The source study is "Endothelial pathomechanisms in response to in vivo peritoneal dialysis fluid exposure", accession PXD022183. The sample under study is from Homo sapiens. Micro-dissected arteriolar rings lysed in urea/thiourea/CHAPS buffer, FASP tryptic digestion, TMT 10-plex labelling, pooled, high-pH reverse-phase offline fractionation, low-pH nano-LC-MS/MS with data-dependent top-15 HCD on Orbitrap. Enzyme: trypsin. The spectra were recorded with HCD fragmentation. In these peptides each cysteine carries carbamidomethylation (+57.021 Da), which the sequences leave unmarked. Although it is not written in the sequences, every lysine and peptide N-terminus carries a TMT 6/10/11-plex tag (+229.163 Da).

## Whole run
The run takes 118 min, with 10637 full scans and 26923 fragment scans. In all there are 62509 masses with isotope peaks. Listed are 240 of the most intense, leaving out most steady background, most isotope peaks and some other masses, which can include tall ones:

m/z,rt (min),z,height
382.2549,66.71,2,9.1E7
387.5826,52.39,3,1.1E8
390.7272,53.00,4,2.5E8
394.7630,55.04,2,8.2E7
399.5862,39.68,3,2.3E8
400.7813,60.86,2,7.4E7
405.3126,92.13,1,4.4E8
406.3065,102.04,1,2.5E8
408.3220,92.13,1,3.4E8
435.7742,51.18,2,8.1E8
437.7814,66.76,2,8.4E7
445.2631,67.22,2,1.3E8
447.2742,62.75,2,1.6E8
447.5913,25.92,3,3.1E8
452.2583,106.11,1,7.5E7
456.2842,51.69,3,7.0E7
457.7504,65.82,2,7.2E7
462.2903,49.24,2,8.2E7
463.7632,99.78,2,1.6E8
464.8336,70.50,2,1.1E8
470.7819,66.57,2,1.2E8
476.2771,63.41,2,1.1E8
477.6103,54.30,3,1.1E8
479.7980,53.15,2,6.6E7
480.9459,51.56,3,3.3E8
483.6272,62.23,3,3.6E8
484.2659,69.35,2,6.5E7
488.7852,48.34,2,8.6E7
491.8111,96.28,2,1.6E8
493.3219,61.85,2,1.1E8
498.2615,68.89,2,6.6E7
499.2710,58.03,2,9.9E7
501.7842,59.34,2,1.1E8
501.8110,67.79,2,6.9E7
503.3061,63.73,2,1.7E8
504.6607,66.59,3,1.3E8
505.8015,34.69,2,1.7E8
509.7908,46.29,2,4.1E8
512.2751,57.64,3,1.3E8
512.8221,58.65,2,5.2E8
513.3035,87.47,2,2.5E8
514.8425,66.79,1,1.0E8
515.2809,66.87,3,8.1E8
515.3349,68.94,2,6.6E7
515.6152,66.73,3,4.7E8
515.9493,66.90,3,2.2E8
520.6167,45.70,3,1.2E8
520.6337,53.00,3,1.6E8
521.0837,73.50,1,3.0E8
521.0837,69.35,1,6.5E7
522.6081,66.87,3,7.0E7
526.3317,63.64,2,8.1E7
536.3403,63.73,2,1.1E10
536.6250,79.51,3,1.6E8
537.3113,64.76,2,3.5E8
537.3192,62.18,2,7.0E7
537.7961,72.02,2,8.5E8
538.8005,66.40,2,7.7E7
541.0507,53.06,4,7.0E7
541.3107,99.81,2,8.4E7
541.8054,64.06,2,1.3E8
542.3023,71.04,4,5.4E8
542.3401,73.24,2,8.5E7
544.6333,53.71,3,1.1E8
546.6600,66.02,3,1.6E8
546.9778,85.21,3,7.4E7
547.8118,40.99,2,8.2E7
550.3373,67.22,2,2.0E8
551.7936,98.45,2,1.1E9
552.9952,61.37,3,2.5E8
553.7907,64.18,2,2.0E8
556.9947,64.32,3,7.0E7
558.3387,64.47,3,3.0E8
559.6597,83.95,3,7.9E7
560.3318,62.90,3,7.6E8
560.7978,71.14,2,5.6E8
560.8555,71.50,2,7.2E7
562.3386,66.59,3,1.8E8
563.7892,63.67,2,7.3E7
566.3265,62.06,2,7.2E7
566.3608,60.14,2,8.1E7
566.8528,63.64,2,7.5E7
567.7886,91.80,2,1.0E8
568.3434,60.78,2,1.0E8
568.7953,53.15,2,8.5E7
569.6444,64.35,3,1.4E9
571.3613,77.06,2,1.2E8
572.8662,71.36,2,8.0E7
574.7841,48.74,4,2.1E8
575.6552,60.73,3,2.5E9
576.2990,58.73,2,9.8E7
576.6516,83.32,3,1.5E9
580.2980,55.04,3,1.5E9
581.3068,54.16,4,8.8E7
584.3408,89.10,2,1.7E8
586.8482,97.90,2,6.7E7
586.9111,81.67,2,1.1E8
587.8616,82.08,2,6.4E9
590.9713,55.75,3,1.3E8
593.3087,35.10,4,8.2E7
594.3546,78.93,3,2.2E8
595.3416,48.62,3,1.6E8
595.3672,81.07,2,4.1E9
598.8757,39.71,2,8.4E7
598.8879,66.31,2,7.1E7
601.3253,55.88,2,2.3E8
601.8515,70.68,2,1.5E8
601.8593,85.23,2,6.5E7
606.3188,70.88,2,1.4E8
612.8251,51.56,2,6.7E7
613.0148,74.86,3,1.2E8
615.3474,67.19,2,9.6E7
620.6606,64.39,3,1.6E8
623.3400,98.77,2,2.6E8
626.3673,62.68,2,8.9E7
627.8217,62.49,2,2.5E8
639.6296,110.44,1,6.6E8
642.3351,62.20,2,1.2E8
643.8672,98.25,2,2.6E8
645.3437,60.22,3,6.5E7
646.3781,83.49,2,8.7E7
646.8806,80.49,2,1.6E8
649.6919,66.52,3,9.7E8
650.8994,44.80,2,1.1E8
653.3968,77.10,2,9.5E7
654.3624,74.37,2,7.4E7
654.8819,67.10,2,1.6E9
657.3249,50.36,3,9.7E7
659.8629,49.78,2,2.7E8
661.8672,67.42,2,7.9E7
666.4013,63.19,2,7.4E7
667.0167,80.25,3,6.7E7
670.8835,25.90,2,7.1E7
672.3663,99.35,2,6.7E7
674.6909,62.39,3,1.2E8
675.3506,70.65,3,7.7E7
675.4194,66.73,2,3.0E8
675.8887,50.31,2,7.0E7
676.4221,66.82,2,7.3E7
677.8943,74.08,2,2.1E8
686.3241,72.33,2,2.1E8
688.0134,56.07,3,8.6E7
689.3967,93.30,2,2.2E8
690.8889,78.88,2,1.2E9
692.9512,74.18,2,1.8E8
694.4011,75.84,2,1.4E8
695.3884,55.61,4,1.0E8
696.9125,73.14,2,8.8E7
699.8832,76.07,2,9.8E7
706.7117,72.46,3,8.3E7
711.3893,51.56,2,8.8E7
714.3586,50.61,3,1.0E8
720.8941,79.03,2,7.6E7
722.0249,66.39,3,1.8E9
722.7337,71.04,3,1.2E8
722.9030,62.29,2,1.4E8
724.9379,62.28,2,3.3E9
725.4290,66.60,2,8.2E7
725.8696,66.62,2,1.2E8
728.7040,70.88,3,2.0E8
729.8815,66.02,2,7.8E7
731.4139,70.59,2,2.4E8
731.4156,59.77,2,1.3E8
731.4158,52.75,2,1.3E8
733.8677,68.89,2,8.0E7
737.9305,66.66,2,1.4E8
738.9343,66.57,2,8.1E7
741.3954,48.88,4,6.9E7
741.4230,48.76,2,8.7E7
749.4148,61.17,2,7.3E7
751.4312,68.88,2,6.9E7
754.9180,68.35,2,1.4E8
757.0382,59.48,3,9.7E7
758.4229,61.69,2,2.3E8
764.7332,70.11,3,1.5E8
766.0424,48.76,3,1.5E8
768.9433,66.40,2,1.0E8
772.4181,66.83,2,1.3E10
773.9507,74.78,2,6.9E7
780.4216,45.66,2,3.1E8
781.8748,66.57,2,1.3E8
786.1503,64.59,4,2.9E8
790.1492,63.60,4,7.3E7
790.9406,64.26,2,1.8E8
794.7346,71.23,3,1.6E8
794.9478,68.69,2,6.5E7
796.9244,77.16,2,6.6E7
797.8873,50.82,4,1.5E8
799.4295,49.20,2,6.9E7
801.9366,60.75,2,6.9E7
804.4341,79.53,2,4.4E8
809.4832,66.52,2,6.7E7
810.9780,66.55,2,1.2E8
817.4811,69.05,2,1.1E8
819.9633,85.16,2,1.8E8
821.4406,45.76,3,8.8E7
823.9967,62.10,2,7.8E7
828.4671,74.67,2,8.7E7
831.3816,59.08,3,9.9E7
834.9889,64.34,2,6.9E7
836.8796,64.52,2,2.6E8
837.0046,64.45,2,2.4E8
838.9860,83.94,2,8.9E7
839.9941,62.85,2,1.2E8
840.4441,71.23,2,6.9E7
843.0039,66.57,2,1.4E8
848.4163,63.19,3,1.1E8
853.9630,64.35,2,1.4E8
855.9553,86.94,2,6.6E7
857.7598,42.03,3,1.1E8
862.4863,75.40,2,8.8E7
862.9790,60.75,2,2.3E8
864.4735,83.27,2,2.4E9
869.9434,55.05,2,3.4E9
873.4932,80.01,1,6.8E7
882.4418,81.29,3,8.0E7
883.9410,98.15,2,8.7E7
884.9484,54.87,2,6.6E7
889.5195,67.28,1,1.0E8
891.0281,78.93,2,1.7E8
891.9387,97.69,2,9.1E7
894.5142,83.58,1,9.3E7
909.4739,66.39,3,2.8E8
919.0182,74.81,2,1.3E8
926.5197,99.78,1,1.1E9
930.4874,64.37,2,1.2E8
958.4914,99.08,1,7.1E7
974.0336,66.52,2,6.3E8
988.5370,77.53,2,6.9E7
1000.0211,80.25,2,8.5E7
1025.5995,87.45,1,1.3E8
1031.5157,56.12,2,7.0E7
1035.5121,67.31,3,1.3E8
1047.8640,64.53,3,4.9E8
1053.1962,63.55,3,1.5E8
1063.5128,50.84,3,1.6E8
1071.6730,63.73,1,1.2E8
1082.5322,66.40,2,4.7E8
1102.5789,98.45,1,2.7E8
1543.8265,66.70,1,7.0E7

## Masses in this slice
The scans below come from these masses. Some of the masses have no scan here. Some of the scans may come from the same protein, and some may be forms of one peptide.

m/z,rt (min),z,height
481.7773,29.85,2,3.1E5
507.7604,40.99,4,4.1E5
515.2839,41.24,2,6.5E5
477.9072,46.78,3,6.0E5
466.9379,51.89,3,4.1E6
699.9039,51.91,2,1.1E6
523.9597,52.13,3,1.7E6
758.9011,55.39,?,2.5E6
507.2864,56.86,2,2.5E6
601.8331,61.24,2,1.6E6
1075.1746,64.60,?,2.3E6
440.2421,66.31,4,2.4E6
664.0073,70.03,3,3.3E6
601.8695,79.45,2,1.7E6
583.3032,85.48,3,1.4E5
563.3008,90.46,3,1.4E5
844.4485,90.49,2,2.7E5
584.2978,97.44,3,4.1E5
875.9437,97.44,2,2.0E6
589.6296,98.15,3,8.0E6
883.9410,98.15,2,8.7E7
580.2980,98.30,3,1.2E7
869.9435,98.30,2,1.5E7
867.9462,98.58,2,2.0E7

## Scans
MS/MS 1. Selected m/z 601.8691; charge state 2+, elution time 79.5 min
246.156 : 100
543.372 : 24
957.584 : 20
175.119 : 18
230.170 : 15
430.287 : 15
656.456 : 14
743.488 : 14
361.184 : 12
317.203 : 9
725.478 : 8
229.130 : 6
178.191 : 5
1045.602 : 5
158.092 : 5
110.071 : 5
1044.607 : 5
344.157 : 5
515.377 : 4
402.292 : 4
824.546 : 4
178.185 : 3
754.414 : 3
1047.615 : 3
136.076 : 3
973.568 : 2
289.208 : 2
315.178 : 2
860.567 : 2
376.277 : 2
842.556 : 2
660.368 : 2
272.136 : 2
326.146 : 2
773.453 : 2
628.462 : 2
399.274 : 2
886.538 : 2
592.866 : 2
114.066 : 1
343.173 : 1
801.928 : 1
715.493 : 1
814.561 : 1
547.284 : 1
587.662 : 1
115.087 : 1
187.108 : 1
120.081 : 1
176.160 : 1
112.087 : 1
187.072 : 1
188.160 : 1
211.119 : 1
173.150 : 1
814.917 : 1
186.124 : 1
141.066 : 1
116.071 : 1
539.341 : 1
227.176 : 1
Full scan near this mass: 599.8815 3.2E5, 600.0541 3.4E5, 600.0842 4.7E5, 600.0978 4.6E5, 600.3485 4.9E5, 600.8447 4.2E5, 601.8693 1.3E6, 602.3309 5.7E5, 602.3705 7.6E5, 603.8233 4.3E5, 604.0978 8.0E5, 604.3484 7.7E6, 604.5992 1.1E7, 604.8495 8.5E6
First choice: SLLLSVN(deam)AR
Reliability: 99%
From: Neutral alpha-glucosidase AB (GANAB, Q14697)
Fragment ions: 246.156 -> y2 | 543.372 -> b3 | 957.584 -> b7 | 175.119 -> y1 | 230.170 -> cleaved tag | 430.287 -> b2 | 656.456 -> b4 | 743.488 -> b5 | 361.184 -> y3 | 317.203 -> b1 | 725.478 -> b5-H2O | 229.130 -> y2-NH3 | 158.092 -> y1-NH3 | 344.157 -> y3-NH3 | 515.377 -> a3 | 402.292 -> a2 | 824.546 -> b6-H2O | 289.208 -> a1 | 842.556 -> b6 | 660.368 -> y6 | 773.453 -> y7 | 628.462 -> a4 | 886.538 -> y8 | 592.866 -> precursor-H2O²⁺ | 343.173 -> y3-H2O | 715.493 -> a5 | 814.561 -> a6 | 547.284 -> y5 | 187.108 -> int(SV) | 112.087 -> R-NH3 immonium | 187.072 -> int(N(deam)A) | 227.176 -> int(LL)

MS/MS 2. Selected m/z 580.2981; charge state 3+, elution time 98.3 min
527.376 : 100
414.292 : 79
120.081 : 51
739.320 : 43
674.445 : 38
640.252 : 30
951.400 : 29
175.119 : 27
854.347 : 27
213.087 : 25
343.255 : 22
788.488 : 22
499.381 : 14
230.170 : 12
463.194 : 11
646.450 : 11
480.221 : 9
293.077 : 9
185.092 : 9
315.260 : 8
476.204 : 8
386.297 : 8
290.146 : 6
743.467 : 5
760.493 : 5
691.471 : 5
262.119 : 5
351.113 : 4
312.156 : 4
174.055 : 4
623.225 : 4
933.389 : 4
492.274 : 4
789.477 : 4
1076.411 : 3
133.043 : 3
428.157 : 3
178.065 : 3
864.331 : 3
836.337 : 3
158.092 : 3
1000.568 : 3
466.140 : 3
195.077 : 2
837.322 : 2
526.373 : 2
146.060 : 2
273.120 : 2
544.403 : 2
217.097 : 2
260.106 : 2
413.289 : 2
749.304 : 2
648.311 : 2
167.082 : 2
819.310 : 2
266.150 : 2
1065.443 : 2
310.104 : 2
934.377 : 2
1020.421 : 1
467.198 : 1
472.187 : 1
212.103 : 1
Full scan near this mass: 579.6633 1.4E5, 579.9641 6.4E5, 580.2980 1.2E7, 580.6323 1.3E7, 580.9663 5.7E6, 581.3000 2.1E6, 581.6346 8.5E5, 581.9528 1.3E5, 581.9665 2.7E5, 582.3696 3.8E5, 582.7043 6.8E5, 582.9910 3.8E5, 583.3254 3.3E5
First choice: LALFNPDVCW(kyn)DR
Reliability: 90%
From: Cytochrome c oxidase subunit NDUFA4 (NDUFA4, O00483)
Fragment ions: 527.376 -> b3 | 414.292 -> b2 | 120.081 -> F immonium | 739.320 -> y5 | 674.445 -> b4 | 640.252 -> y4 | 951.400 -> y7 | 175.119 -> y1 | 854.347 -> y6 | 213.087 -> int(PD) | 343.255 -> b1 | 788.488 -> b5 | 499.381 -> a3 | 230.170 -> cleaved tag | 463.194 -> y3-NH3 | 646.450 -> a4 | 480.221 -> y3 | 185.092 -> int(PD-CO) | 315.260 -> a1 | 476.204 -> y7²⁺ | 386.297 -> a2 | 290.146 -> y2 | 760.493 -> a5 | 262.119 -> int(FN) | 351.113 -> int(CW(kyn)) | 312.156 -> int(PDV) | 623.225 -> y4-NH3 | 933.389 -> y7-H2O | 133.043 -> C(cam) immonium | 836.337 -> y6-H2O | 158.092 -> y1-NH3 | 1000.568 -> b7 | 466.140 -> int(CW(kyn)D) | 837.322 -> y6-NH3 | 273.120 -> y2-NH3 | 260.106 -> int(VC) | 1065.443 -> y8 | 934.377 -> y7-NH3 | 467.198 -> y7-H2O²⁺ | 472.187 -> int(PDVC) | 212.103 -> int(NP)

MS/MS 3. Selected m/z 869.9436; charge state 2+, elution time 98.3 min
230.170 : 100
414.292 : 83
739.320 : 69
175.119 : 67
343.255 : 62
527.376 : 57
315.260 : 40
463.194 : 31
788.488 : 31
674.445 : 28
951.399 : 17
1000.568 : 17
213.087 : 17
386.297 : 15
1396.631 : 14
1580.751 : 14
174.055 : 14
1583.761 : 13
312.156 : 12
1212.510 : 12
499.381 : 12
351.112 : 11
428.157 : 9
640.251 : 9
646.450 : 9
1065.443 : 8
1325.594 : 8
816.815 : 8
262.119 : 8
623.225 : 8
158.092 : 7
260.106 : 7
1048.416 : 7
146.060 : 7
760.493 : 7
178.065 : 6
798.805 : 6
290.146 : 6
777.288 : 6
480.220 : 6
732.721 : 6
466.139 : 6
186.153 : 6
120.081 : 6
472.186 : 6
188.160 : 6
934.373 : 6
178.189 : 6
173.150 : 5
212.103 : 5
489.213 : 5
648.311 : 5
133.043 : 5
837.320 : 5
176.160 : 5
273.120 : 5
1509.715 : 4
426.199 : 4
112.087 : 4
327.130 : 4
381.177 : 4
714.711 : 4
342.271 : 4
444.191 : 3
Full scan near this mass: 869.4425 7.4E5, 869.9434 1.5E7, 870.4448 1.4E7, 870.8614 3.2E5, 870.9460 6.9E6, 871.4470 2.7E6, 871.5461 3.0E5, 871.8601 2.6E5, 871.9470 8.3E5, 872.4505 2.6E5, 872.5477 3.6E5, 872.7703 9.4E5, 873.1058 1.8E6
The same neutral mass as scan 2, at another charge and at about the same time. The peaks in common include that scan's b7, y1, y2, y3, y4, y5, y7 and y8.
First choice: LALFNPDVCW(kyn)DR
Reliability: 90%
From: Cytochrome c oxidase subunit NDUFA4 (NDUFA4, O00483)
Fragment ions: 230.170 -> cleaved tag | 414.292 -> b2 | 739.320 -> y5 | 175.119 -> y1 | 343.255 -> b1 | 527.376 -> b3 | 315.260 -> a1 | 463.194 -> y3-NH3 | 788.488 -> b5 | 674.445 -> b4 | 951.399 -> y7 | 1000.568 -> b7 | 213.087 -> int(PD) | 386.297 -> a2 | 1396.631 -> y11 | 312.156 -> int(PDV) | 1212.510 -> y9 | 499.381 -> a3 | 351.112 -> int(CW(kyn)) | 640.251 -> y4 | 646.450 -> a4 | 1065.443 -> y8 | 1325.594 -> y10 | 262.119 -> int(FN) | 623.225 -> y4-NH3 | 158.092 -> y1-NH3 | 260.106 -> int(VC) | 1048.416 -> y8-NH3 | 760.493 -> a5 | 290.146 -> y2 | 777.288 -> int(PDVCW(kyn)D) | 480.220 -> y3 | 466.139 -> int(CW(kyn)D) | 120.081 -> F immonium | 472.186 -> int(PDVC) | 934.373 -> y7-NH3 | 212.103 -> int(NP) | 133.043 -> C(cam) immonium | 837.320 -> y6-NH3 | 273.120 -> y2-NH3 | 426.199 -> int(NPDV) | 112.087 -> R-NH3 immonium | 327.130 -> int(NPD)

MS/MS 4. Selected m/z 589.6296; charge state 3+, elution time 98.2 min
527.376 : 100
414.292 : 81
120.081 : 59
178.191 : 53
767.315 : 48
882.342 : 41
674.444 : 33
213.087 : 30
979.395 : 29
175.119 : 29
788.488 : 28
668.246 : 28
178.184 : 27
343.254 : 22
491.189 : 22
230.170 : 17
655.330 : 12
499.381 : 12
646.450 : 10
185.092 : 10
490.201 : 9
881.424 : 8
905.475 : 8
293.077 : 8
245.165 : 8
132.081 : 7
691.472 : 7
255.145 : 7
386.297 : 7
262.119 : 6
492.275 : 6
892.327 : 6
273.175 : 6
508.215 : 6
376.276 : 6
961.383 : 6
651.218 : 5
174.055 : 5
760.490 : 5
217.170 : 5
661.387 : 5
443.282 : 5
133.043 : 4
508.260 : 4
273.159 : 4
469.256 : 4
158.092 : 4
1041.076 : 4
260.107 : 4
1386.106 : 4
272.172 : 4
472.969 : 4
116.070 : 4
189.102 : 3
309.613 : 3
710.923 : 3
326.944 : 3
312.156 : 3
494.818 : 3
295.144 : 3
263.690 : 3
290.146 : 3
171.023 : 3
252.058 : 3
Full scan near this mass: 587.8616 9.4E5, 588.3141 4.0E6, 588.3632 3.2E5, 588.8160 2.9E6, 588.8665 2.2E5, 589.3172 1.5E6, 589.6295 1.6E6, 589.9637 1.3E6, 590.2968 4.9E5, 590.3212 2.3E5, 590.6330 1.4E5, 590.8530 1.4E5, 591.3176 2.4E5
Compared with scan 3, this peptide measures about 27.99 Da heavier. Recurring here: that scan's b1, b2, b3, b4, b5, y1 and y2. Moved by the same mass: scan 3's y3 to 508.215, y4 to 668.246, y5 to 767.315, y7 to 979.395.
First choice: LALFNPDVCW(diox)DR
Reliability: 90%
From: Cytochrome c oxidase subunit NDUFA4 (NDUFA4, O00483)
Fragment ions: 527.376 -> b3 | 414.292 -> b2 | 120.081 -> F immonium | 767.315 -> y5 | 882.342 -> y6 | 674.444 -> b4 | 213.087 -> int(PD) | 979.395 -> y7 | 175.119 -> y1 | 788.488 -> b5 | 668.246 -> y4 | 343.254 -> b1 | 491.189 -> y3-NH3 | 230.170 -> cleaved tag | 499.381 -> a3 | 646.450 -> a4 | 185.092 -> int(PD-CO) | 490.201 -> y7²⁺ | 386.297 -> a2 | 262.119 -> int(FN) | 508.215 -> y3 | 961.383 -> y7-H2O | 651.218 -> y4-NH3 | 760.490 -> a5 | 133.043 -> C(cam) immonium | 158.092 -> y1-NH3 | 260.107 -> int(VC) | 312.156 -> int(PDV) | 290.146 -> y2

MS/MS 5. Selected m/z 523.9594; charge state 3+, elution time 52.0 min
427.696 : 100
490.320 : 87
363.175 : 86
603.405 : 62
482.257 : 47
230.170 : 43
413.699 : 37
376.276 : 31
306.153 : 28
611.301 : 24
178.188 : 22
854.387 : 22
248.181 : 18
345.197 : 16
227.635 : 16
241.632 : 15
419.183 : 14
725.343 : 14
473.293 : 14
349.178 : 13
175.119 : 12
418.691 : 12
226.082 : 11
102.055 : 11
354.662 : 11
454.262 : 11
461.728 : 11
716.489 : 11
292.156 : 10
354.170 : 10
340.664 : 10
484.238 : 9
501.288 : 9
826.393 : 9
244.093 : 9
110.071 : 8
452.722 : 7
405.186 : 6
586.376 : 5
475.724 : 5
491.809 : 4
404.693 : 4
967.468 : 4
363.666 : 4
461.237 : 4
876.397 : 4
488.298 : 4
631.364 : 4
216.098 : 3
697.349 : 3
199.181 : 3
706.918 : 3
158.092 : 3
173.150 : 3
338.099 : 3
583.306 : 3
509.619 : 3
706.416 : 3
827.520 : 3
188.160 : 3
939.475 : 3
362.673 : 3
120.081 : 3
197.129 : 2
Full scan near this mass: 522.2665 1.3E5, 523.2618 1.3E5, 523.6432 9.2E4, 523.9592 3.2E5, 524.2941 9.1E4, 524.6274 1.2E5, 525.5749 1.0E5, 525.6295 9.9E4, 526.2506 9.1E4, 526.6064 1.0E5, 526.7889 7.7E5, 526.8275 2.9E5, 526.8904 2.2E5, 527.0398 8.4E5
First choice: DHENELLNK
Reliability: 99%
From: Complement C2 (C2, P06681)
Fragment ions: 427.696 -> b5²⁺ | 490.320 -> y2 | 363.175 -> b4²⁺ | 603.405 -> y3 | 482.257 -> b2 | 230.170 -> cleaved tag | 376.276 -> y1 | 306.153 -> b3²⁺ | 611.301 -> b3 | 854.387 -> b5 | 345.197 -> b1 | 241.632 -> b2²⁺ | 419.183 -> b5-NH3²⁺ | 725.343 -> b4 | 473.293 -> y2-NH3 | 418.691 -> b5-H2O²⁺ | 226.082 -> int(EN-H2O) | 102.055 -> E immonium | 354.662 -> b4-NH3²⁺ | 454.262 -> a2 | 716.489 -> y4 | 354.170 -> b4-H2O²⁺ | 484.238 -> b6²⁺ | 826.393 -> a5 | 244.093 -> int(EN) | 110.071 -> H immonium | 586.376 -> y3-NH3 | 475.724 -> b6-NH3²⁺ | 967.468 -> b6 | 216.098 -> int(EN-CO) | 697.349 -> a4 | 583.306 -> a3 | 827.520 -> y5-H2O | 939.475 -> a6

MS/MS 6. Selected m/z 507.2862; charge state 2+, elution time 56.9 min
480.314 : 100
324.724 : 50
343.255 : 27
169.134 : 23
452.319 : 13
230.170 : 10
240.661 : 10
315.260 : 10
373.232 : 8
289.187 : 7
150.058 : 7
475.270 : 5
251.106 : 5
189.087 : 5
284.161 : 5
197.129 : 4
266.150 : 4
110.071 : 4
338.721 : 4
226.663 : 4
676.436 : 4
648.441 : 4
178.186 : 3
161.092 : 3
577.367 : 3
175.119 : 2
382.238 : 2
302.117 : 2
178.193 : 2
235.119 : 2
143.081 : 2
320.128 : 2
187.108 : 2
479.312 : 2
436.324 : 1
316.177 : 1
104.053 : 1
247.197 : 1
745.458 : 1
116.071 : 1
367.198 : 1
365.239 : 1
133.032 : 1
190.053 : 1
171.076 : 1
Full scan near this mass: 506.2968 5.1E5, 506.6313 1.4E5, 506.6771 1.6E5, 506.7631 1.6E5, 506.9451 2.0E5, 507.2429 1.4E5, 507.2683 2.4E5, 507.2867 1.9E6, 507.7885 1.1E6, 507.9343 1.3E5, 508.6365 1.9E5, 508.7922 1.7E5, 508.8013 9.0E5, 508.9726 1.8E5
First choice: IHPVSTM
Reliability: 99%
From: L-lactate dehydrogenase B chain (LDHB, P07195)
Fragment ions: 480.314 -> b2 | 343.255 -> b1 | 169.134 -> int(PV-CO) | 452.319 -> a2 | 230.170 -> cleaved tag | 315.260 -> a1 | 373.232 -> b5-H2O²⁺ | 150.058 -> y1 | 251.106 -> y2 | 189.087 -> int(ST) | 284.161 -> int(PVS) | 197.129 -> int(PV) | 266.150 -> int(PVS-H2O) | 110.071 -> H immonium | 338.721 -> b4²⁺ | 676.436 -> b4 | 648.441 -> a4 | 161.092 -> int(ST-CO) | 577.367 -> b3 | 382.238 -> b5²⁺ | 235.119 -> int(HP) | 320.128 -> y3-H2O | 187.108 -> int(VS) | 104.053 -> M immonium | 745.458 -> b5-H2O | 171.076 -> int(ST-H2O)

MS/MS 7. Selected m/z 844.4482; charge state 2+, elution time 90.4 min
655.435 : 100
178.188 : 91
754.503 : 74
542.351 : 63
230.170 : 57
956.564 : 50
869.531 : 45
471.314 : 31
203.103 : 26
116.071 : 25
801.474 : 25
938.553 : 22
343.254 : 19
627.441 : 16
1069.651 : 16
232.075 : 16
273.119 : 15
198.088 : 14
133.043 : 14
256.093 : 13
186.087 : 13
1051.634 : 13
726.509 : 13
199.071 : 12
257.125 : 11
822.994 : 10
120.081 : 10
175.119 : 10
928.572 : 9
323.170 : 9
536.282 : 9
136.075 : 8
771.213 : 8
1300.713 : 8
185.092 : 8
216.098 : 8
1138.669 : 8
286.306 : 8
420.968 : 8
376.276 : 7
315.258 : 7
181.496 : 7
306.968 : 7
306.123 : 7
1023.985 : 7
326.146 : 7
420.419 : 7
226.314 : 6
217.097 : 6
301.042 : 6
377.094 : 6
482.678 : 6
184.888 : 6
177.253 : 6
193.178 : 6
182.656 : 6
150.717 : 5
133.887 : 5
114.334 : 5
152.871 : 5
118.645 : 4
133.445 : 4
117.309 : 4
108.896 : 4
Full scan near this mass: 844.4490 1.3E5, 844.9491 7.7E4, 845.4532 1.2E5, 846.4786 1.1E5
First choice: LQALVN(deam)SLCAGQSP
Reliability: 99%
From: Nicotinate phosphoribosyltransferase (NAPRT, Q6XQN6)
Fragment ions: 655.435 -> b4 | 754.503 -> b5 | 542.351 -> b3 | 230.170 -> cleaved tag | 956.564 -> b7 | 869.531 -> b6 | 471.314 -> b2 | 203.103 -> y2 | 116.071 -> y1 | 938.553 -> b7-H2O | 343.254 -> b1 | 627.441 -> a4 | 1069.651 -> b8 | 232.075 -> int(CA) | 273.119 -> int(GQS) | 198.088 -> int(QS-H2O) | 133.043 -> C(cam) immonium | 186.087 -> int(GQ) | 1051.634 -> b8-H2O | 726.509 -> a5 | 257.125 -> int(AGQ) | 928.572 -> a7 | 1300.713 -> b10 | 185.092 -> y2-H2O | 216.098 -> int(QS) | 315.258 -> a1

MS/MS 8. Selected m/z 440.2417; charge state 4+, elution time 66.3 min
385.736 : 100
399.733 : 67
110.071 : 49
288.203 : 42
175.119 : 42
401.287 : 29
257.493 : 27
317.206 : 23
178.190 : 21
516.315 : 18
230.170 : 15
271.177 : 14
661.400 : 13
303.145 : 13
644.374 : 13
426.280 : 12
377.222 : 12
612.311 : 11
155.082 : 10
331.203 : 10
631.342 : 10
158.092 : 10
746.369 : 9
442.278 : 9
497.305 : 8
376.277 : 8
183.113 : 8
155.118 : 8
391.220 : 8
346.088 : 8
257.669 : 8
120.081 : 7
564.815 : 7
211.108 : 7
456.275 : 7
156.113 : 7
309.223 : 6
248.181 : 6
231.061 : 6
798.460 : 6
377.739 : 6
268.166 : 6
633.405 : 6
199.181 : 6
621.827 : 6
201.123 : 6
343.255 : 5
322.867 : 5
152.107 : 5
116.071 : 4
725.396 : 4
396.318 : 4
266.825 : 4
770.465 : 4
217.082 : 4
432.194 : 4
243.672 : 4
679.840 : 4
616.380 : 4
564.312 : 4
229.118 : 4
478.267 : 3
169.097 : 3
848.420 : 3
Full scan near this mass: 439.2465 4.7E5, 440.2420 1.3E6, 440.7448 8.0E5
First choice: RQFHLTDDDLLR
Reliability: 99%
From: 1,4-alpha-glucan-branching enzyme (GBE1, Q04446)
Fragment ions: 399.733 -> b4²⁺ | 110.071 -> H immonium | 288.203 -> y2 | 175.119 -> y1 | 401.287 -> y3 | 516.315 -> y4 | 230.170 -> cleaved tag | 271.177 -> y2-NH3 | 661.400 -> b3 | 644.374 -> b3-NH3 | 331.203 -> b3²⁺ | 631.342 -> y5 | 158.092 -> y1-NH3 | 746.369 -> y6 | 497.305 -> b2-NH3 | 391.220 -> b4-NH3²⁺ | 346.088 -> int(DDD) | 257.669 -> b2²⁺ | 120.081 -> F immonium | 456.275 -> b5²⁺ | 231.061 -> int(DD) | 798.460 -> b4 | 633.405 -> a3 | 621.827 -> b8²⁺ | 201.123 -> int(DL-CO) | 266.825 -> b4³⁺ | 770.465 -> a4 | 217.082 -> int(TD) | 564.312 -> b7²⁺ | 229.118 -> int(DL)

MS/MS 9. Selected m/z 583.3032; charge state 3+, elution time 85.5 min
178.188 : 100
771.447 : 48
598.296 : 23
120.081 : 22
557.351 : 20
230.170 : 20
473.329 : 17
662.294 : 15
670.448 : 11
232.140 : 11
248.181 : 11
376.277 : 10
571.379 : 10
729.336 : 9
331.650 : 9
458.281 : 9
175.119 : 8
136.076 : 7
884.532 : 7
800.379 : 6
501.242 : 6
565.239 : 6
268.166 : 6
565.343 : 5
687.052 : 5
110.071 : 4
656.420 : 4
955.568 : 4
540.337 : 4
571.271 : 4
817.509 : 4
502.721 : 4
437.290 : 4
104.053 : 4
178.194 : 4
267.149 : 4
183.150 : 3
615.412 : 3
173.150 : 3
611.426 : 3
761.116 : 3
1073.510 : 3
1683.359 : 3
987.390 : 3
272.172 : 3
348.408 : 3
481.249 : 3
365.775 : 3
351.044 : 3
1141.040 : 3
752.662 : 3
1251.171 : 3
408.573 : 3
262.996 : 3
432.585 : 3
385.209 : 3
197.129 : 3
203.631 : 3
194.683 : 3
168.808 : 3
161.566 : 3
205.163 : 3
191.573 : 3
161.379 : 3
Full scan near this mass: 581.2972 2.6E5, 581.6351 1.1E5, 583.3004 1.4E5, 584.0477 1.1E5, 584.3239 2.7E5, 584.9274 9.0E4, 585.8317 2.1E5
First choice: EVVVDLAMPM(ox)ADGR
Reliability: 99%
From: Prostacyclin synthase (PTGIS, Q16647)
Fragment ions: 771.447 -> b5 | 598.296 -> y6-CH4SO | 557.351 -> b3 | 230.170 -> cleaved tag | 662.294 -> y6 | 232.140 -> y2 | 729.336 -> y7-CH4SO | 331.650 -> y6²⁺ | 458.281 -> b2 | 175.119 -> y1 | 884.532 -> b6 | 800.379 -> y8-CH4SO | 501.242 -> y5-CH4SO | 565.239 -> y5 | 656.420 -> b4 | 955.568 -> b7 | 104.053 -> M immonium

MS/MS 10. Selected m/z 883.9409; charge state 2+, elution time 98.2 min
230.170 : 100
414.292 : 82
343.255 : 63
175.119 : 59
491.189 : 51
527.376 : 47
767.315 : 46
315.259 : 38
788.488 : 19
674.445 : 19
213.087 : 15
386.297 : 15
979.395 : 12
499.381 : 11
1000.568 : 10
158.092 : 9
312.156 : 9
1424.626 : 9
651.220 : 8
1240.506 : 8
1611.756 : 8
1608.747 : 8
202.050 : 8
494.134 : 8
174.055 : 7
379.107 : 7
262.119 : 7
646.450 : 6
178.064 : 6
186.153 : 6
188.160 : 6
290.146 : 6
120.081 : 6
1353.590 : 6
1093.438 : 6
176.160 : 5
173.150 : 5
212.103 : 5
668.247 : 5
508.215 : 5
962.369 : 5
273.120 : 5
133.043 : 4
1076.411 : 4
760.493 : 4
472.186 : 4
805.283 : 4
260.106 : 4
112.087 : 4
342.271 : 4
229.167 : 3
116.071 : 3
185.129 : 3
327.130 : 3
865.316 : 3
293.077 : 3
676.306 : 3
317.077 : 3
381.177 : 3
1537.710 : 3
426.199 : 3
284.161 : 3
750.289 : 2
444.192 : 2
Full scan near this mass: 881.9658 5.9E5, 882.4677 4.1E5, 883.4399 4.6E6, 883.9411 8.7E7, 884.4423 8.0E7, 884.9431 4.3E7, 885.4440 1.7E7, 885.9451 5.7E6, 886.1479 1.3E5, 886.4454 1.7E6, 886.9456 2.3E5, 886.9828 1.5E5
Same neutral mass as scan 4, in a different charge state and at about the same time. Recurring here: scan 4's b4, b5, y1, y2, y3, y4, y5 and y7.
First choice: LALFNPDVCW(diox)DR
Reliability: 90%
From: Cytochrome c oxidase subunit NDUFA4 (NDUFA4, O00483)
Fragment ions: 230.170 -> cleaved tag | 414.292 -> b2 | 343.255 -> b1 | 175.119 -> y1 | 491.189 -> y3-NH3 | 527.376 -> b3 | 767.315 -> y5 | 315.259 -> a1 | 788.488 -> b5 | 674.445 -> b4 | 213.087 -> int(PD) | 386.297 -> a2 | 979.395 -> y7 | 499.381 -> a3 | 1000.568 -> b7 | 158.092 -> y1-NH3 | 312.156 -> int(PDV) | 1424.626 -> y11 | 651.220 -> y4-NH3 | 1240.506 -> y9 | 494.134 -> int(CW(diox)D) | 379.107 -> int(CW(diox)) | 262.119 -> int(FN) | 646.450 -> a4 | 290.146 -> y2 | 120.081 -> F immonium | 1353.590 -> y10 | 1093.438 -> y8 | 212.103 -> int(NP) | 668.247 -> y4 | 508.215 -> y3 | 962.369 -> y7-NH3 | 273.120 -> y2-NH3 | 133.043 -> C(cam) immonium | 1076.411 -> y8-NH3 | 760.493 -> a5 | 472.186 -> int(PDVC) | 805.283 -> int(PDVCW(diox)D) | 260.106 -> int(VC) | 112.087 -> R-NH3 immonium | 185.129 -> int(AL) | 327.130 -> int(NPD) | 865.316 -> y6-NH3 | 426.199 -> int(NPDV) | 750.289 -> y5-NH3

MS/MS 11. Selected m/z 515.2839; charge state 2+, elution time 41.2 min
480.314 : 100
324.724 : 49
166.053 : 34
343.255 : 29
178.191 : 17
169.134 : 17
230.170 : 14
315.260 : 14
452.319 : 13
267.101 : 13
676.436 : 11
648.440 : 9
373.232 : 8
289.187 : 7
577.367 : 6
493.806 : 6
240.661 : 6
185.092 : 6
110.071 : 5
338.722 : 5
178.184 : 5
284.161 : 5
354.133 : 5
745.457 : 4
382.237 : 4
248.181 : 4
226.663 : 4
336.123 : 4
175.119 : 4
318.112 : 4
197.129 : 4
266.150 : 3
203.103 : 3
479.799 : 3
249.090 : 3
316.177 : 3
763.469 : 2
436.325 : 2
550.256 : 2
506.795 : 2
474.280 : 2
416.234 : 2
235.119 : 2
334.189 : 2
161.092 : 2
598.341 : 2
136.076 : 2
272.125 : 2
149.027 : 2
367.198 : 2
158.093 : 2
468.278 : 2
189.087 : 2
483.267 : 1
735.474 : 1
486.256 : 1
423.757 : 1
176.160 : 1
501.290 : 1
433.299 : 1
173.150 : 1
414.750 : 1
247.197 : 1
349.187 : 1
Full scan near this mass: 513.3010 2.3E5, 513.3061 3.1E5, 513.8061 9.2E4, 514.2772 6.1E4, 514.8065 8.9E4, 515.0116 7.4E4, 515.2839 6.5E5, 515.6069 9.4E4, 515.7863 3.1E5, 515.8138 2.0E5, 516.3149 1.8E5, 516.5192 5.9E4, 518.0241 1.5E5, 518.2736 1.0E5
Relative to scan 6, the neutral mass is about 16.00 Da heavier. Shared peaks include scan 6's b1, b2, b3, b4, b4²⁺ and b5²⁺. Shifted by that mass: that scan's y1 to 166.053, y2 to 267.101.
First choice: IHPVSTM(ox)
Reliability: 99%
From: L-lactate dehydrogenase B chain (LDHB, P07195)
Fragment ions: 480.314 -> b2 | 166.053 -> y1 | 343.255 -> b1 | 169.134 -> int(PV-CO) | 230.170 -> cleaved tag | 315.260 -> a1 | 452.319 -> a2 | 267.101 -> y2 | 676.436 -> b4 | 648.440 -> a4 | 373.232 -> b5-H2O²⁺ | 577.367 -> b3 | 110.071 -> H immonium | 338.722 -> b4²⁺ | 284.161 -> int(PVS) | 354.133 -> y3 | 745.457 -> b5-H2O | 382.237 -> b5²⁺ | 336.123 -> y3-H2O | 197.129 -> int(PV) | 266.150 -> int(PVS-H2O) | 203.103 -> y2-CH4SO | 249.090 -> y2-H2O | 763.469 -> b5 | 550.256 -> y5 | 235.119 -> int(HP) | 334.189 -> int(HPV) | 161.092 -> int(ST-CO) | 189.087 -> int(ST) | 735.474 -> a5 | 486.256 -> y5-CH4SO | 423.757 -> b6-H2O²⁺

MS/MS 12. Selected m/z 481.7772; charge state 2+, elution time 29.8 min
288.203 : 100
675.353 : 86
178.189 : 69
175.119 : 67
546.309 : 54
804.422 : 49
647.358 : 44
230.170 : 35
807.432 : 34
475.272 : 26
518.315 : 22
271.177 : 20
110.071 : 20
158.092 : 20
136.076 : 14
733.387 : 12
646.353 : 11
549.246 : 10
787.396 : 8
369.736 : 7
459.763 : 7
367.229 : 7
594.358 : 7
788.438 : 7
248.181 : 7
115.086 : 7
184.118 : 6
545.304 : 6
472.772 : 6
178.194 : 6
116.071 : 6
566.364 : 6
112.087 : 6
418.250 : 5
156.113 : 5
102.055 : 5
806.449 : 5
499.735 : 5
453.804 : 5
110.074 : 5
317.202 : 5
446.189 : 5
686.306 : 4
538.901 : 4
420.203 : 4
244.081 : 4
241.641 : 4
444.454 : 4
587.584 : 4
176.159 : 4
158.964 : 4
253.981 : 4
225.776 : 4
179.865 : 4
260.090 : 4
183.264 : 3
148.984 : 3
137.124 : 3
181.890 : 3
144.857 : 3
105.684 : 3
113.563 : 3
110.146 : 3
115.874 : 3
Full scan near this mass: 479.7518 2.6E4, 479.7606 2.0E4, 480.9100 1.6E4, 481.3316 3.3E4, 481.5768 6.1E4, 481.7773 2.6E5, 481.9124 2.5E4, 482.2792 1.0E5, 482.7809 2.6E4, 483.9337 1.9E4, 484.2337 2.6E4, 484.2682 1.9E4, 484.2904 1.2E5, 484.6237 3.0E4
First choice: STGAEIR
Reliability: 45%
Could also be: STGAELR (prob. 45%)
Mass alone cannot separate the I and L versions.
From: 26S proteasome regulatory subunit 7 (PSMC2, P35998) (or a close relative)
Fragment ions for the first candidate: 288.203 -> y2 | 675.353 -> b5 | 175.119 -> y1 | 546.309 -> b4 | 647.358 -> a5 | 230.170 -> cleaved tag | 475.272 -> b3 | 518.315 -> a4 | 271.177 -> y2-NH3 | 158.092 -> y1-NH3 | 646.353 -> y6 | 788.438 -> b6 | 545.304 -> y5 | 472.772 -> precursor-H2O²⁺ | 112.087 -> R-NH3 immonium | 418.250 -> b2 | 102.055 -> E immonium | 317.202 -> b1

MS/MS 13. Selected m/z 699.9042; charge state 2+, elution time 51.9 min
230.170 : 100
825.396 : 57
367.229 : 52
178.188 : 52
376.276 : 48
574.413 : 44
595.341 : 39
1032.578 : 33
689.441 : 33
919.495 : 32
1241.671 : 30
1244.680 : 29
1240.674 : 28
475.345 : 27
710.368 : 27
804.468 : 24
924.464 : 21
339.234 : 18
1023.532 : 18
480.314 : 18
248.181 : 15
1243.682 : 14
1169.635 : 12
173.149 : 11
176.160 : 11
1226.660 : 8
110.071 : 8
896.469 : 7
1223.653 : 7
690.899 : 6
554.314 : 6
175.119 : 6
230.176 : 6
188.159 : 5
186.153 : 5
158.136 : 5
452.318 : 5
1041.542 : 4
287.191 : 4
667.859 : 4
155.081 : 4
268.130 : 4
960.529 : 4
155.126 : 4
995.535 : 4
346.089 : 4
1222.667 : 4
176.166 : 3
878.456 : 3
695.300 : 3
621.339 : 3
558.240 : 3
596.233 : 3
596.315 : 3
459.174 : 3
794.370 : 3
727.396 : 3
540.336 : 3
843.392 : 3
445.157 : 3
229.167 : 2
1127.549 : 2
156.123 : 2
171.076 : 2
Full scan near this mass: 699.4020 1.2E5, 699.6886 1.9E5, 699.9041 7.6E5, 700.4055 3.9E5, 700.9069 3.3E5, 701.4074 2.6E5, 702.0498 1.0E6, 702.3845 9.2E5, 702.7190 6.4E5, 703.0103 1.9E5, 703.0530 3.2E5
First choice: HLN(deam)DDVVK
Reliability: 99%
From: Caveolin-1 (CAV1, Q03135)
Fragment ions: 230.170 -> cleaved tag | 825.396 -> b5 | 367.229 -> b1 | 376.276 -> y1 | 574.413 -> y3 | 595.341 -> b3 | 1032.578 -> y7 | 689.441 -> y4 | 919.495 -> y6 | 475.345 -> y2 | 710.368 -> b4 | 804.468 -> y5 | 924.464 -> b6 | 339.234 -> a1 | 1023.532 -> b7 | 480.314 -> b2 | 110.071 -> H immonium | 896.469 -> a6 | 690.899 -> precursor-H2O²⁺ | 452.318 -> a2 | 995.535 -> a7 | 346.089 -> int(N(deam)DD) | 459.174 -> int(LN(deam)DD) | 445.157 -> int(N(deam)DDV)

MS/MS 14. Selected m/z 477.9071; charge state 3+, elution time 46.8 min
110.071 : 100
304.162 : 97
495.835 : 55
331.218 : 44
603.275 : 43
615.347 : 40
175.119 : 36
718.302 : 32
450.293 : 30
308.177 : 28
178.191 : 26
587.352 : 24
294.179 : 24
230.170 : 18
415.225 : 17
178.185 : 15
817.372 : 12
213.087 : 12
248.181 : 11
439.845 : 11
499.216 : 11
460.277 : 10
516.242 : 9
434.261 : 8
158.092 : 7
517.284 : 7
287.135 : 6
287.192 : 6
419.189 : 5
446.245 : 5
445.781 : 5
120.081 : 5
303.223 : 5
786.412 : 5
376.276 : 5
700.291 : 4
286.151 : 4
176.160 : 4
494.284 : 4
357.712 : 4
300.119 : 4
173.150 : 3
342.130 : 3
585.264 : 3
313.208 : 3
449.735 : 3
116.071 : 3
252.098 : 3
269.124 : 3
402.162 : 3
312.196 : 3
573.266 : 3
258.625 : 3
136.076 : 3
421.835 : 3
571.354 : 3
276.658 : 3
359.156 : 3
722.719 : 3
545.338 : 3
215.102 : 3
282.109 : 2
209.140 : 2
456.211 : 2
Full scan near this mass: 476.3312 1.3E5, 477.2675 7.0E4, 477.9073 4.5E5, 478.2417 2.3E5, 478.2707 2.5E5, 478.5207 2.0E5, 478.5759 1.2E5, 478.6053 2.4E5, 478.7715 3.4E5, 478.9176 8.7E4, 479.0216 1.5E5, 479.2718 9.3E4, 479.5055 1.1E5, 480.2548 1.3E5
First choice: TFHVDSPDER
Reliability: 99%
From: RAC-beta serine/threonine-protein kinase (AKT2, P31751)
Fragment ions: 110.071 -> H immonium | 304.162 -> y2 | 331.218 -> b1 | 603.275 -> y5 | 615.347 -> b3 | 175.119 -> y1 | 718.302 -> y6 | 450.293 -> a2 | 308.177 -> b3²⁺ | 587.352 -> a3 | 230.170 -> cleaved tag | 415.225 -> b5²⁺ | 817.372 -> y7 | 213.087 -> int(PD) | 499.216 -> y4-NH3 | 460.277 -> b2-H2O | 516.242 -> y4 | 158.092 -> y1-NH3 | 287.135 -> y2-NH3 | 419.189 -> y3 | 120.081 -> F immonium | 303.223 -> a1 | 700.291 -> y6-H2O | 286.151 -> y2-H2O | 357.712 -> b4²⁺ | 300.119 -> int(DSP) | 342.130 -> int(PDE) | 585.264 -> y5-H2O | 449.735 -> b6-H2O²⁺ | 402.162 -> y3-NH3 | 258.625 -> y4²⁺ | 215.102 -> int(VD) | 282.109 -> int(DSP-H2O)

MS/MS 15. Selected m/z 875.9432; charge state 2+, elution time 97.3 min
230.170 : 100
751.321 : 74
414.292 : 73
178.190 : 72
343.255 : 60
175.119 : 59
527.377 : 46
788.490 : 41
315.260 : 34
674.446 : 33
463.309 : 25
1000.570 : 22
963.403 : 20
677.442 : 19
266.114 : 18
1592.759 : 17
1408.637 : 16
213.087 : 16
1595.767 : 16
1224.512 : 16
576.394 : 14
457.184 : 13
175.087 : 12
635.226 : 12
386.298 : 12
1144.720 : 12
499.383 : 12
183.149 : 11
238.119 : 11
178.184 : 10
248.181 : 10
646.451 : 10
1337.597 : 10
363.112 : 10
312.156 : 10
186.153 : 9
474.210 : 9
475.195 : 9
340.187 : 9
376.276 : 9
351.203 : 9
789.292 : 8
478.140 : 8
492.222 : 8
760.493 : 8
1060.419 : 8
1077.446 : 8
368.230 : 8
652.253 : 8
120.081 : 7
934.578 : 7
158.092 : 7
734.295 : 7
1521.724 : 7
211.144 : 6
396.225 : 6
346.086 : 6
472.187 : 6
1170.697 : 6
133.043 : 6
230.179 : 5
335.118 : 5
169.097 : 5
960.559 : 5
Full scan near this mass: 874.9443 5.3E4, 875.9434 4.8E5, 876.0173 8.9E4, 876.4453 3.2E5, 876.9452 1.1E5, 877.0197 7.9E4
Compared with scan 3, the neutral mass is about 12.00 Da heavier. Recurring here: that scan's b1, b2, b3, b4, b5, b7 and y1. Moved by the same mass: that scan's y3 to 492.222, y4 to 652.253, y5 to 751.321, y7 to 963.403, y8 to 1077.446.
First choice: LALFNPDVCW(ox)DR
Reliability: 75%
Could also be: other (prob. 25%)
From: Cytochrome c oxidase subunit NDUFA4 (NDUFA4, O00483), if the peptide is right
Fragment ions: 230.170 -> cleaved tag | 751.321 -> y5 | 414.292 -> b2 | 343.255 -> b1 | 175.119 -> y1 | 527.377 -> b3 | 788.490 -> b5 | 315.260 -> a1 | 674.446 -> b4 | 1000.570 -> b7 | 963.403 -> y7 | 1408.637 -> y11 | 213.087 -> int(PD) | 1224.512 -> y9 | 635.226 -> y4-NH3 | 386.298 -> a2 | 499.383 -> a3 | 646.451 -> a4 | 1337.597 -> y10 | 363.112 -> int(CW(ox)) | 312.156 -> int(PDV) | 474.210 -> y3-H2O | 475.195 -> y3-NH3 | 789.292 -> int(PDVCW(ox)D) | 478.140 -> int(CW(ox)D) | 492.222 -> y3 | 760.493 -> a5 | 1060.419 -> y8-NH3 | 1077.446 -> y8 | 652.253 -> y4 | 120.081 -> F immonium | 158.092 -> y1-NH3 | 734.295 -> y5-NH3 | 472.187 -> int(PDVC) | 133.043 -> C(cam) immonium | 335.118 -> int(CW(ox)-CO)

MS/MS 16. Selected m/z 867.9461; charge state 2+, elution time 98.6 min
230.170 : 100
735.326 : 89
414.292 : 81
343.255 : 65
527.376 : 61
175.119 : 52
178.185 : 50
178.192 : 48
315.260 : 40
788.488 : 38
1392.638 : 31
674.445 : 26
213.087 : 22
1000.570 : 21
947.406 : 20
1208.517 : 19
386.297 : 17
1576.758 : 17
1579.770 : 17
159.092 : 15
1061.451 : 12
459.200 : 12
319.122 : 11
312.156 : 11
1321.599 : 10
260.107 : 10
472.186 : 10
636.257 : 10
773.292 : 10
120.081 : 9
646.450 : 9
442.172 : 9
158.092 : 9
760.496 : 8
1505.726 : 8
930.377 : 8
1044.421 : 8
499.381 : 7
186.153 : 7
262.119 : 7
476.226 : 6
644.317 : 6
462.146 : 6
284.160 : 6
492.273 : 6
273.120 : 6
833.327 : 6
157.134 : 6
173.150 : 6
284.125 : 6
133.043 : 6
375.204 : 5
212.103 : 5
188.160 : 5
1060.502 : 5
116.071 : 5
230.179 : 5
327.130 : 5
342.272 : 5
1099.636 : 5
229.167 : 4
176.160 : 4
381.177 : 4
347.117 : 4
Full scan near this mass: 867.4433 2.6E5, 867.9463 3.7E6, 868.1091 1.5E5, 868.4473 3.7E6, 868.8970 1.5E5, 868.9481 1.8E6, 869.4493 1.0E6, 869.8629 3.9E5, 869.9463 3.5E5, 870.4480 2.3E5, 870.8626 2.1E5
Relative to scan 2, the neutral mass is about 3.99 Da lighter. Shared peaks include that scan's b1, b2, b3, b4, b5, b7 and y1. Moved by the same mass: scan 2's y3 to 476.226, y4 to 636.257, y5 to 735.326, y7 to 947.406, y8 to 1061.451.
First choice: LALFNPDVCWDR
Reliability: 99%
From: Cytochrome c oxidase subunit NDUFA4 (NDUFA4, O00483)
Fragment ions: 230.170 -> cleaved tag | 735.326 -> y5 | 414.292 -> b2 | 343.255 -> b1 | 527.376 -> b3 | 175.119 -> y1 | 315.260 -> a1 | 788.488 -> b5 | 1392.638 -> y11 | 674.445 -> b4 | 213.087 -> int(PD) | 1000.570 -> b7 | 947.406 -> y7 | 1208.517 -> y9 | 386.297 -> a2 | 159.092 -> W immonium | 1061.451 -> y8 | 459.200 -> y3-NH3 | 319.122 -> int(CW-CO) | 312.156 -> int(PDV) | 1321.599 -> y10 | 260.107 -> int(VC) | 472.186 -> int(PDVC) | 636.257 -> y4 | 773.292 -> int(PDVCWD) | 120.081 -> F immonium | 646.450 -> a4 | 158.092 -> y1-NH3 | 760.496 -> a5 | 930.377 -> y7-NH3 | 1044.421 -> y8-NH3 | 499.381 -> a3 | 262.119 -> int(FN) | 476.226 -> y3 | 462.146 -> int(CWD) | 273.120 -> y2-NH3 | 833.327 -> y6-NH3 | 133.043 -> C(cam) immonium | 375.204 -> int(LFN) | 212.103 -> int(NP) | 327.130 -> int(NPD) | 1099.636 -> b8 | 347.117 -> int(CW)

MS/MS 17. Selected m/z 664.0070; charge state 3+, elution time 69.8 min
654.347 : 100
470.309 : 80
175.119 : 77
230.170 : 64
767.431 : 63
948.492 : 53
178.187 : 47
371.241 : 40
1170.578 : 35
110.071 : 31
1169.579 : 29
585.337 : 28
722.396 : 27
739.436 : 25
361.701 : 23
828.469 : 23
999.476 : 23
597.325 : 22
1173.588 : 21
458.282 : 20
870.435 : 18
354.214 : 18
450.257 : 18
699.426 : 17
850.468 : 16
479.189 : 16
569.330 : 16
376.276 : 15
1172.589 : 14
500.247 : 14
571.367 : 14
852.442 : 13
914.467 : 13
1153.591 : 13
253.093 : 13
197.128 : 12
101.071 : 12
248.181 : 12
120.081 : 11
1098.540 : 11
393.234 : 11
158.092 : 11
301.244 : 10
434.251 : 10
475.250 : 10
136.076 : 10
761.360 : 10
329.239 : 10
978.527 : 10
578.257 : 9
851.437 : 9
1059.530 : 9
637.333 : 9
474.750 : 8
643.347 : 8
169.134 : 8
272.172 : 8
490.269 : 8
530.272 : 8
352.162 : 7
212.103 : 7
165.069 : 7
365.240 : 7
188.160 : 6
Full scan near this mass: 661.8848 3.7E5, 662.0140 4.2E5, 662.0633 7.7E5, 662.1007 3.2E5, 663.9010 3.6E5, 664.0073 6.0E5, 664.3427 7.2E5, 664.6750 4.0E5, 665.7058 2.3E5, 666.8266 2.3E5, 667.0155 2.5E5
First choice: YGFGLM(ox)QPEHDVPVR
Reliability: 99%
From: Prostacyclin synthase (PTGIS, Q16647)
Fragment ions: 654.347 -> b4 | 470.309 -> y4 | 175.119 -> y1 | 230.170 -> cleaved tag | 767.431 -> b5 | 948.492 -> y8 | 371.241 -> y3 | 110.071 -> H immonium | 585.337 -> y5 | 722.396 -> y6 | 739.436 -> a5 | 361.701 -> y6²⁺ | 597.325 -> b3 | 354.214 -> y3-NH3 | 450.257 -> b2 | 850.468 -> b6-CH4SO | 479.189 -> int(PEHD) | 569.330 -> a3 | 914.467 -> b6 | 253.093 -> int(HD) | 197.128 -> int(VP) | 101.071 -> Q immonium | 120.081 -> F immonium | 393.234 -> b1 | 158.092 -> y1-NH3 | 136.076 -> Y immonium | 978.527 -> b7-CH4SO | 578.257 -> int(PEHDV) | 851.437 -> y7 | 1059.530 -> y9-NH3 | 474.750 -> y8²⁺ | 169.134 -> int(VP-CO) | 352.162 -> int(HDV) | 365.240 -> a1

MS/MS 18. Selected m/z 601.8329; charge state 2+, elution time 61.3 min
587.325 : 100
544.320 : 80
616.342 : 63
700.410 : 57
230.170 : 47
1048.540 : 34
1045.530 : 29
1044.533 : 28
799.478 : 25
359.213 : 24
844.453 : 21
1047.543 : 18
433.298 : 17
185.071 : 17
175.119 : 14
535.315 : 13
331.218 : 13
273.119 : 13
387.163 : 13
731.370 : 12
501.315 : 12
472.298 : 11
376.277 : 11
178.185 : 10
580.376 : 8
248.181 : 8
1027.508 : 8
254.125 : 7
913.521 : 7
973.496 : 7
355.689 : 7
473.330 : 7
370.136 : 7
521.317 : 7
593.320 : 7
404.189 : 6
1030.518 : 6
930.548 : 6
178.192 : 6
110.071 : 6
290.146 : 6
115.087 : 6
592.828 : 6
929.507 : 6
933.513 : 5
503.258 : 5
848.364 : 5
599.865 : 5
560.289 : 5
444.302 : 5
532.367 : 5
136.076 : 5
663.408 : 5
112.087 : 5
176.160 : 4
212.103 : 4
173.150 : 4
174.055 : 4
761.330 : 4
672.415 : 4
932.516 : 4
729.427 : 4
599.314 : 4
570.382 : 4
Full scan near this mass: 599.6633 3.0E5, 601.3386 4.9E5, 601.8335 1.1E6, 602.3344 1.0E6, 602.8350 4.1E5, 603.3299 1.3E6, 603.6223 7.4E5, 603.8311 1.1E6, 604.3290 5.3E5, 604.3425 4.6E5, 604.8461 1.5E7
First choice: EIDLVNRD
Reliability: 99%
From: Caveolin-1 (CAV1, Q03135) (or a close relative)
Fragment ions: 587.325 -> b3 | 616.342 -> y5 | 700.410 -> b4 | 230.170 -> cleaved tag | 799.478 -> b5 | 359.213 -> b1 | 844.453 -> y7 | 535.315 -> b7²⁺ | 331.218 -> a1 | 273.119 -> y2-NH3 | 387.163 -> y3-NH3 | 731.370 -> y6 | 472.298 -> b2 | 913.521 -> b6 | 593.320 -> precursor-NH3²⁺ | 404.189 -> y3 | 290.146 -> y2 | 592.828 -> precursor-H2O²⁺ | 503.258 -> y4 | 444.302 -> a2 | 112.087 -> R-NH3 immonium | 672.415 -> a4 | 599.314 -> y5-NH3

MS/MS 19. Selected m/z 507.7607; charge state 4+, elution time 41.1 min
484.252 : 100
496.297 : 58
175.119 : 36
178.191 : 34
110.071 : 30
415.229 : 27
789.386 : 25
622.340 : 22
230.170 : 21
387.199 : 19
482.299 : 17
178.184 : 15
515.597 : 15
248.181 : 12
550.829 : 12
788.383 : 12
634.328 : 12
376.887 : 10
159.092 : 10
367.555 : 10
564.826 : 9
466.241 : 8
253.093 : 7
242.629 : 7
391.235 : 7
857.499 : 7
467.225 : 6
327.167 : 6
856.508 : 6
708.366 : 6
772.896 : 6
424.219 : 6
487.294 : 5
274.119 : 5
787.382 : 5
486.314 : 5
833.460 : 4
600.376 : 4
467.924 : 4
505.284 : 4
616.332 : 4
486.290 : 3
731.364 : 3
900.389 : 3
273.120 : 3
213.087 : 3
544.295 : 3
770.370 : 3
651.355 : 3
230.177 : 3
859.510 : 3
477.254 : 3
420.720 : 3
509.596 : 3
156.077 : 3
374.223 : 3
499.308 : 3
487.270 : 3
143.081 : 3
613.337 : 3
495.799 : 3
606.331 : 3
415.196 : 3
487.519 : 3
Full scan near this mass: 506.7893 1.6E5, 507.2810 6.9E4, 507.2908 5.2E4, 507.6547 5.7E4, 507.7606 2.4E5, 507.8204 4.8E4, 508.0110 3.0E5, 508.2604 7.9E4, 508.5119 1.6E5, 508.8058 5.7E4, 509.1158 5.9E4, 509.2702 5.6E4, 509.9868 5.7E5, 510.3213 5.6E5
First choice: SSTEKHDWDPPDR
Reliability: 99%
From: Sorbin and SH3 domain-containing protein 2 (SORBS2, O94875)
Fragment ions: 484.252 -> y4 | 496.297 -> b5²⁺ | 175.119 -> y1 | 110.071 -> H immonium | 415.229 -> b7³⁺ | 622.340 -> b7²⁺ | 230.170 -> cleaved tag | 387.199 -> y3 | 515.597 -> b9³⁺ | 634.328 -> b4 | 376.887 -> b6³⁺ | 159.092 -> W immonium | 564.826 -> b6²⁺ | 466.241 -> y4-H2O | 253.093 -> int(HD) | 242.629 -> y4²⁺ | 467.225 -> y4-NH3 | 772.896 -> b9²⁺ | 487.294 -> b5-H2O²⁺ | 505.284 -> b3 | 900.389 -> y7 | 273.120 -> y2-NH3 | 213.087 -> int(DP) | 477.254 -> b8³⁺ | 487.270 -> b3-H2O | 613.337 -> b7-H2O²⁺ | 606.331 -> a4

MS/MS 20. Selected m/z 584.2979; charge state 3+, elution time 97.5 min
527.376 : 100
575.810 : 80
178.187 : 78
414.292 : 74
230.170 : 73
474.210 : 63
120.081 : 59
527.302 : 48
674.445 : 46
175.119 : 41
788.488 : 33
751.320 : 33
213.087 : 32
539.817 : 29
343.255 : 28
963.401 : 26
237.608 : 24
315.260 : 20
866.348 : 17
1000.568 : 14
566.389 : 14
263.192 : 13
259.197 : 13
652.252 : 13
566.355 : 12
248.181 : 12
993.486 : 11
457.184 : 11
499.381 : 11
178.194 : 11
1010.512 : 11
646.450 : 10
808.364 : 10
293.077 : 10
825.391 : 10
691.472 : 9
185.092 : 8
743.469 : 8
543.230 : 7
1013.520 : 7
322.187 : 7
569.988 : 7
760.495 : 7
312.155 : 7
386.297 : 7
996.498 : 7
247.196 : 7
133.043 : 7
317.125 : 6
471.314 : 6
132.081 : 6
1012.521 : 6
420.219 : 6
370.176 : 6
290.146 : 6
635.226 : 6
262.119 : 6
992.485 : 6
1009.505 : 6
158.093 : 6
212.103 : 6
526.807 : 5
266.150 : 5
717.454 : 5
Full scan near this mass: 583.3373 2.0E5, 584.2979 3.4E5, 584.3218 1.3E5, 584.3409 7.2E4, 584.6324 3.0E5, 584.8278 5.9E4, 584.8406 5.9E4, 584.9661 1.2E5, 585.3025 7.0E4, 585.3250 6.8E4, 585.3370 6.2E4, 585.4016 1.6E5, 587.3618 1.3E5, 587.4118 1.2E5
Against scan 16, this peptide measures about 15.99 Da heavier. The peaks in common include scan 16's b1, b2, b3, b4, b5, b7 and y1. Moved by the same mass: scan 16's y4 to 652.252, y5 to 751.320, y7 to 963.401.
First choice: LALFNPDVCW(ox)DR
Reliability: 90%
From: Cytochrome c oxidase subunit NDUFA4 (NDUFA4, O00483)
Fragment ions: 527.376 -> b3 | 414.292 -> b2 | 230.170 -> cleaved tag | 474.210 -> y3-H2O | 120.081 -> F immonium | 674.445 -> b4 | 175.119 -> y1 | 788.488 -> b5 | 751.320 -> y5 | 213.087 -> int(PD) | 343.255 -> b1 | 963.401 -> y7 | 237.608 -> y3-H2O²⁺ | 315.260 -> a1 | 866.348 -> y6 | 1000.568 -> b7 | 652.252 -> y4 | 499.381 -> a3 | 646.450 -> a4 | 185.092 -> int(PD-CO) | 760.495 -> a5 | 312.155 -> int(PDV) | 386.297 -> a2 | 133.043 -> C(cam) immonium | 290.146 -> y2 | 635.226 -> y4-NH3 | 262.119 -> int(FN) | 158.093 -> y1-NH3 | 212.103 -> int(NP)

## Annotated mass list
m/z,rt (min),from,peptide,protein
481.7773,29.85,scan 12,STGAEIR (I or L uncertain),PSMC2 (or a close relative)
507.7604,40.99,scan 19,SSTEKHDWDPPDR,SORBS2
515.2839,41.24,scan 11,IHPVSTM(ox),LDHB
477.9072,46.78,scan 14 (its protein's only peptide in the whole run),TFHVDSPDER,AKT2 (rests on one peptide)
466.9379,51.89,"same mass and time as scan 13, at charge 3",HLN(deam)DDVVK,CAV1
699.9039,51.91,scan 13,HLN(deam)DDVVK,CAV1
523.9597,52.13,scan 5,DHENELLNK,C2
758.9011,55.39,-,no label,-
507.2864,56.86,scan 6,IHPVSTM,LDHB
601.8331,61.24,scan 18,EIDLVNRD,CAV1 (or a close relative)
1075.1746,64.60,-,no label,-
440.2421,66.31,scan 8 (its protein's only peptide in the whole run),RQFHLTDDDLLR,GBE1 (rests on one peptide)
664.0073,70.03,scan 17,YGFGLM(ox)QPEHDVPVR,PTGIS
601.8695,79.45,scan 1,SLLLSVN(deam)AR,GANAB
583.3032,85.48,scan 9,EVVVDLAMPM(ox)ADGR,PTGIS
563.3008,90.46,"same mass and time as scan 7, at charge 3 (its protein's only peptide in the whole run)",LQALVN(deam)SLCAGQSP,NAPRT (rests on one peptide)
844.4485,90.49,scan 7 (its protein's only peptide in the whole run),LQALVN(deam)SLCAGQSP,NAPRT (rests on one peptide)
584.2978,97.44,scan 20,LALFNPDVCW(ox)DR,NDUFA4
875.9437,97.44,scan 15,LALFNPDVCW(ox)DR (uncertain),"NDUFA4, if the peptide is right"
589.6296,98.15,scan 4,LALFNPDVCW(diox)DR,NDUFA4
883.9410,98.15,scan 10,LALFNPDVCW(diox)DR,NDUFA4
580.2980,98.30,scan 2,LALFNPDVCW(kyn)DR,NDUFA4
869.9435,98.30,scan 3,LALFNPDVCW(kyn)DR,NDUFA4
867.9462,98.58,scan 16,LALFNPDVCWDR,NDUFA4

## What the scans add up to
- Scans 9 and 17: 2 peptides of Prostacyclin synthase (PTGIS, Q16647). These scans cover residues 360-373 and 481-495 of its 500 residues.
- Scans 13 and 18: 2 peptides of Caveolin-1 (CAV1, Q03135). These scans cover residues 48-55 and 58-65 of its 178 residues. 1 of the peptides could also come from a close relative.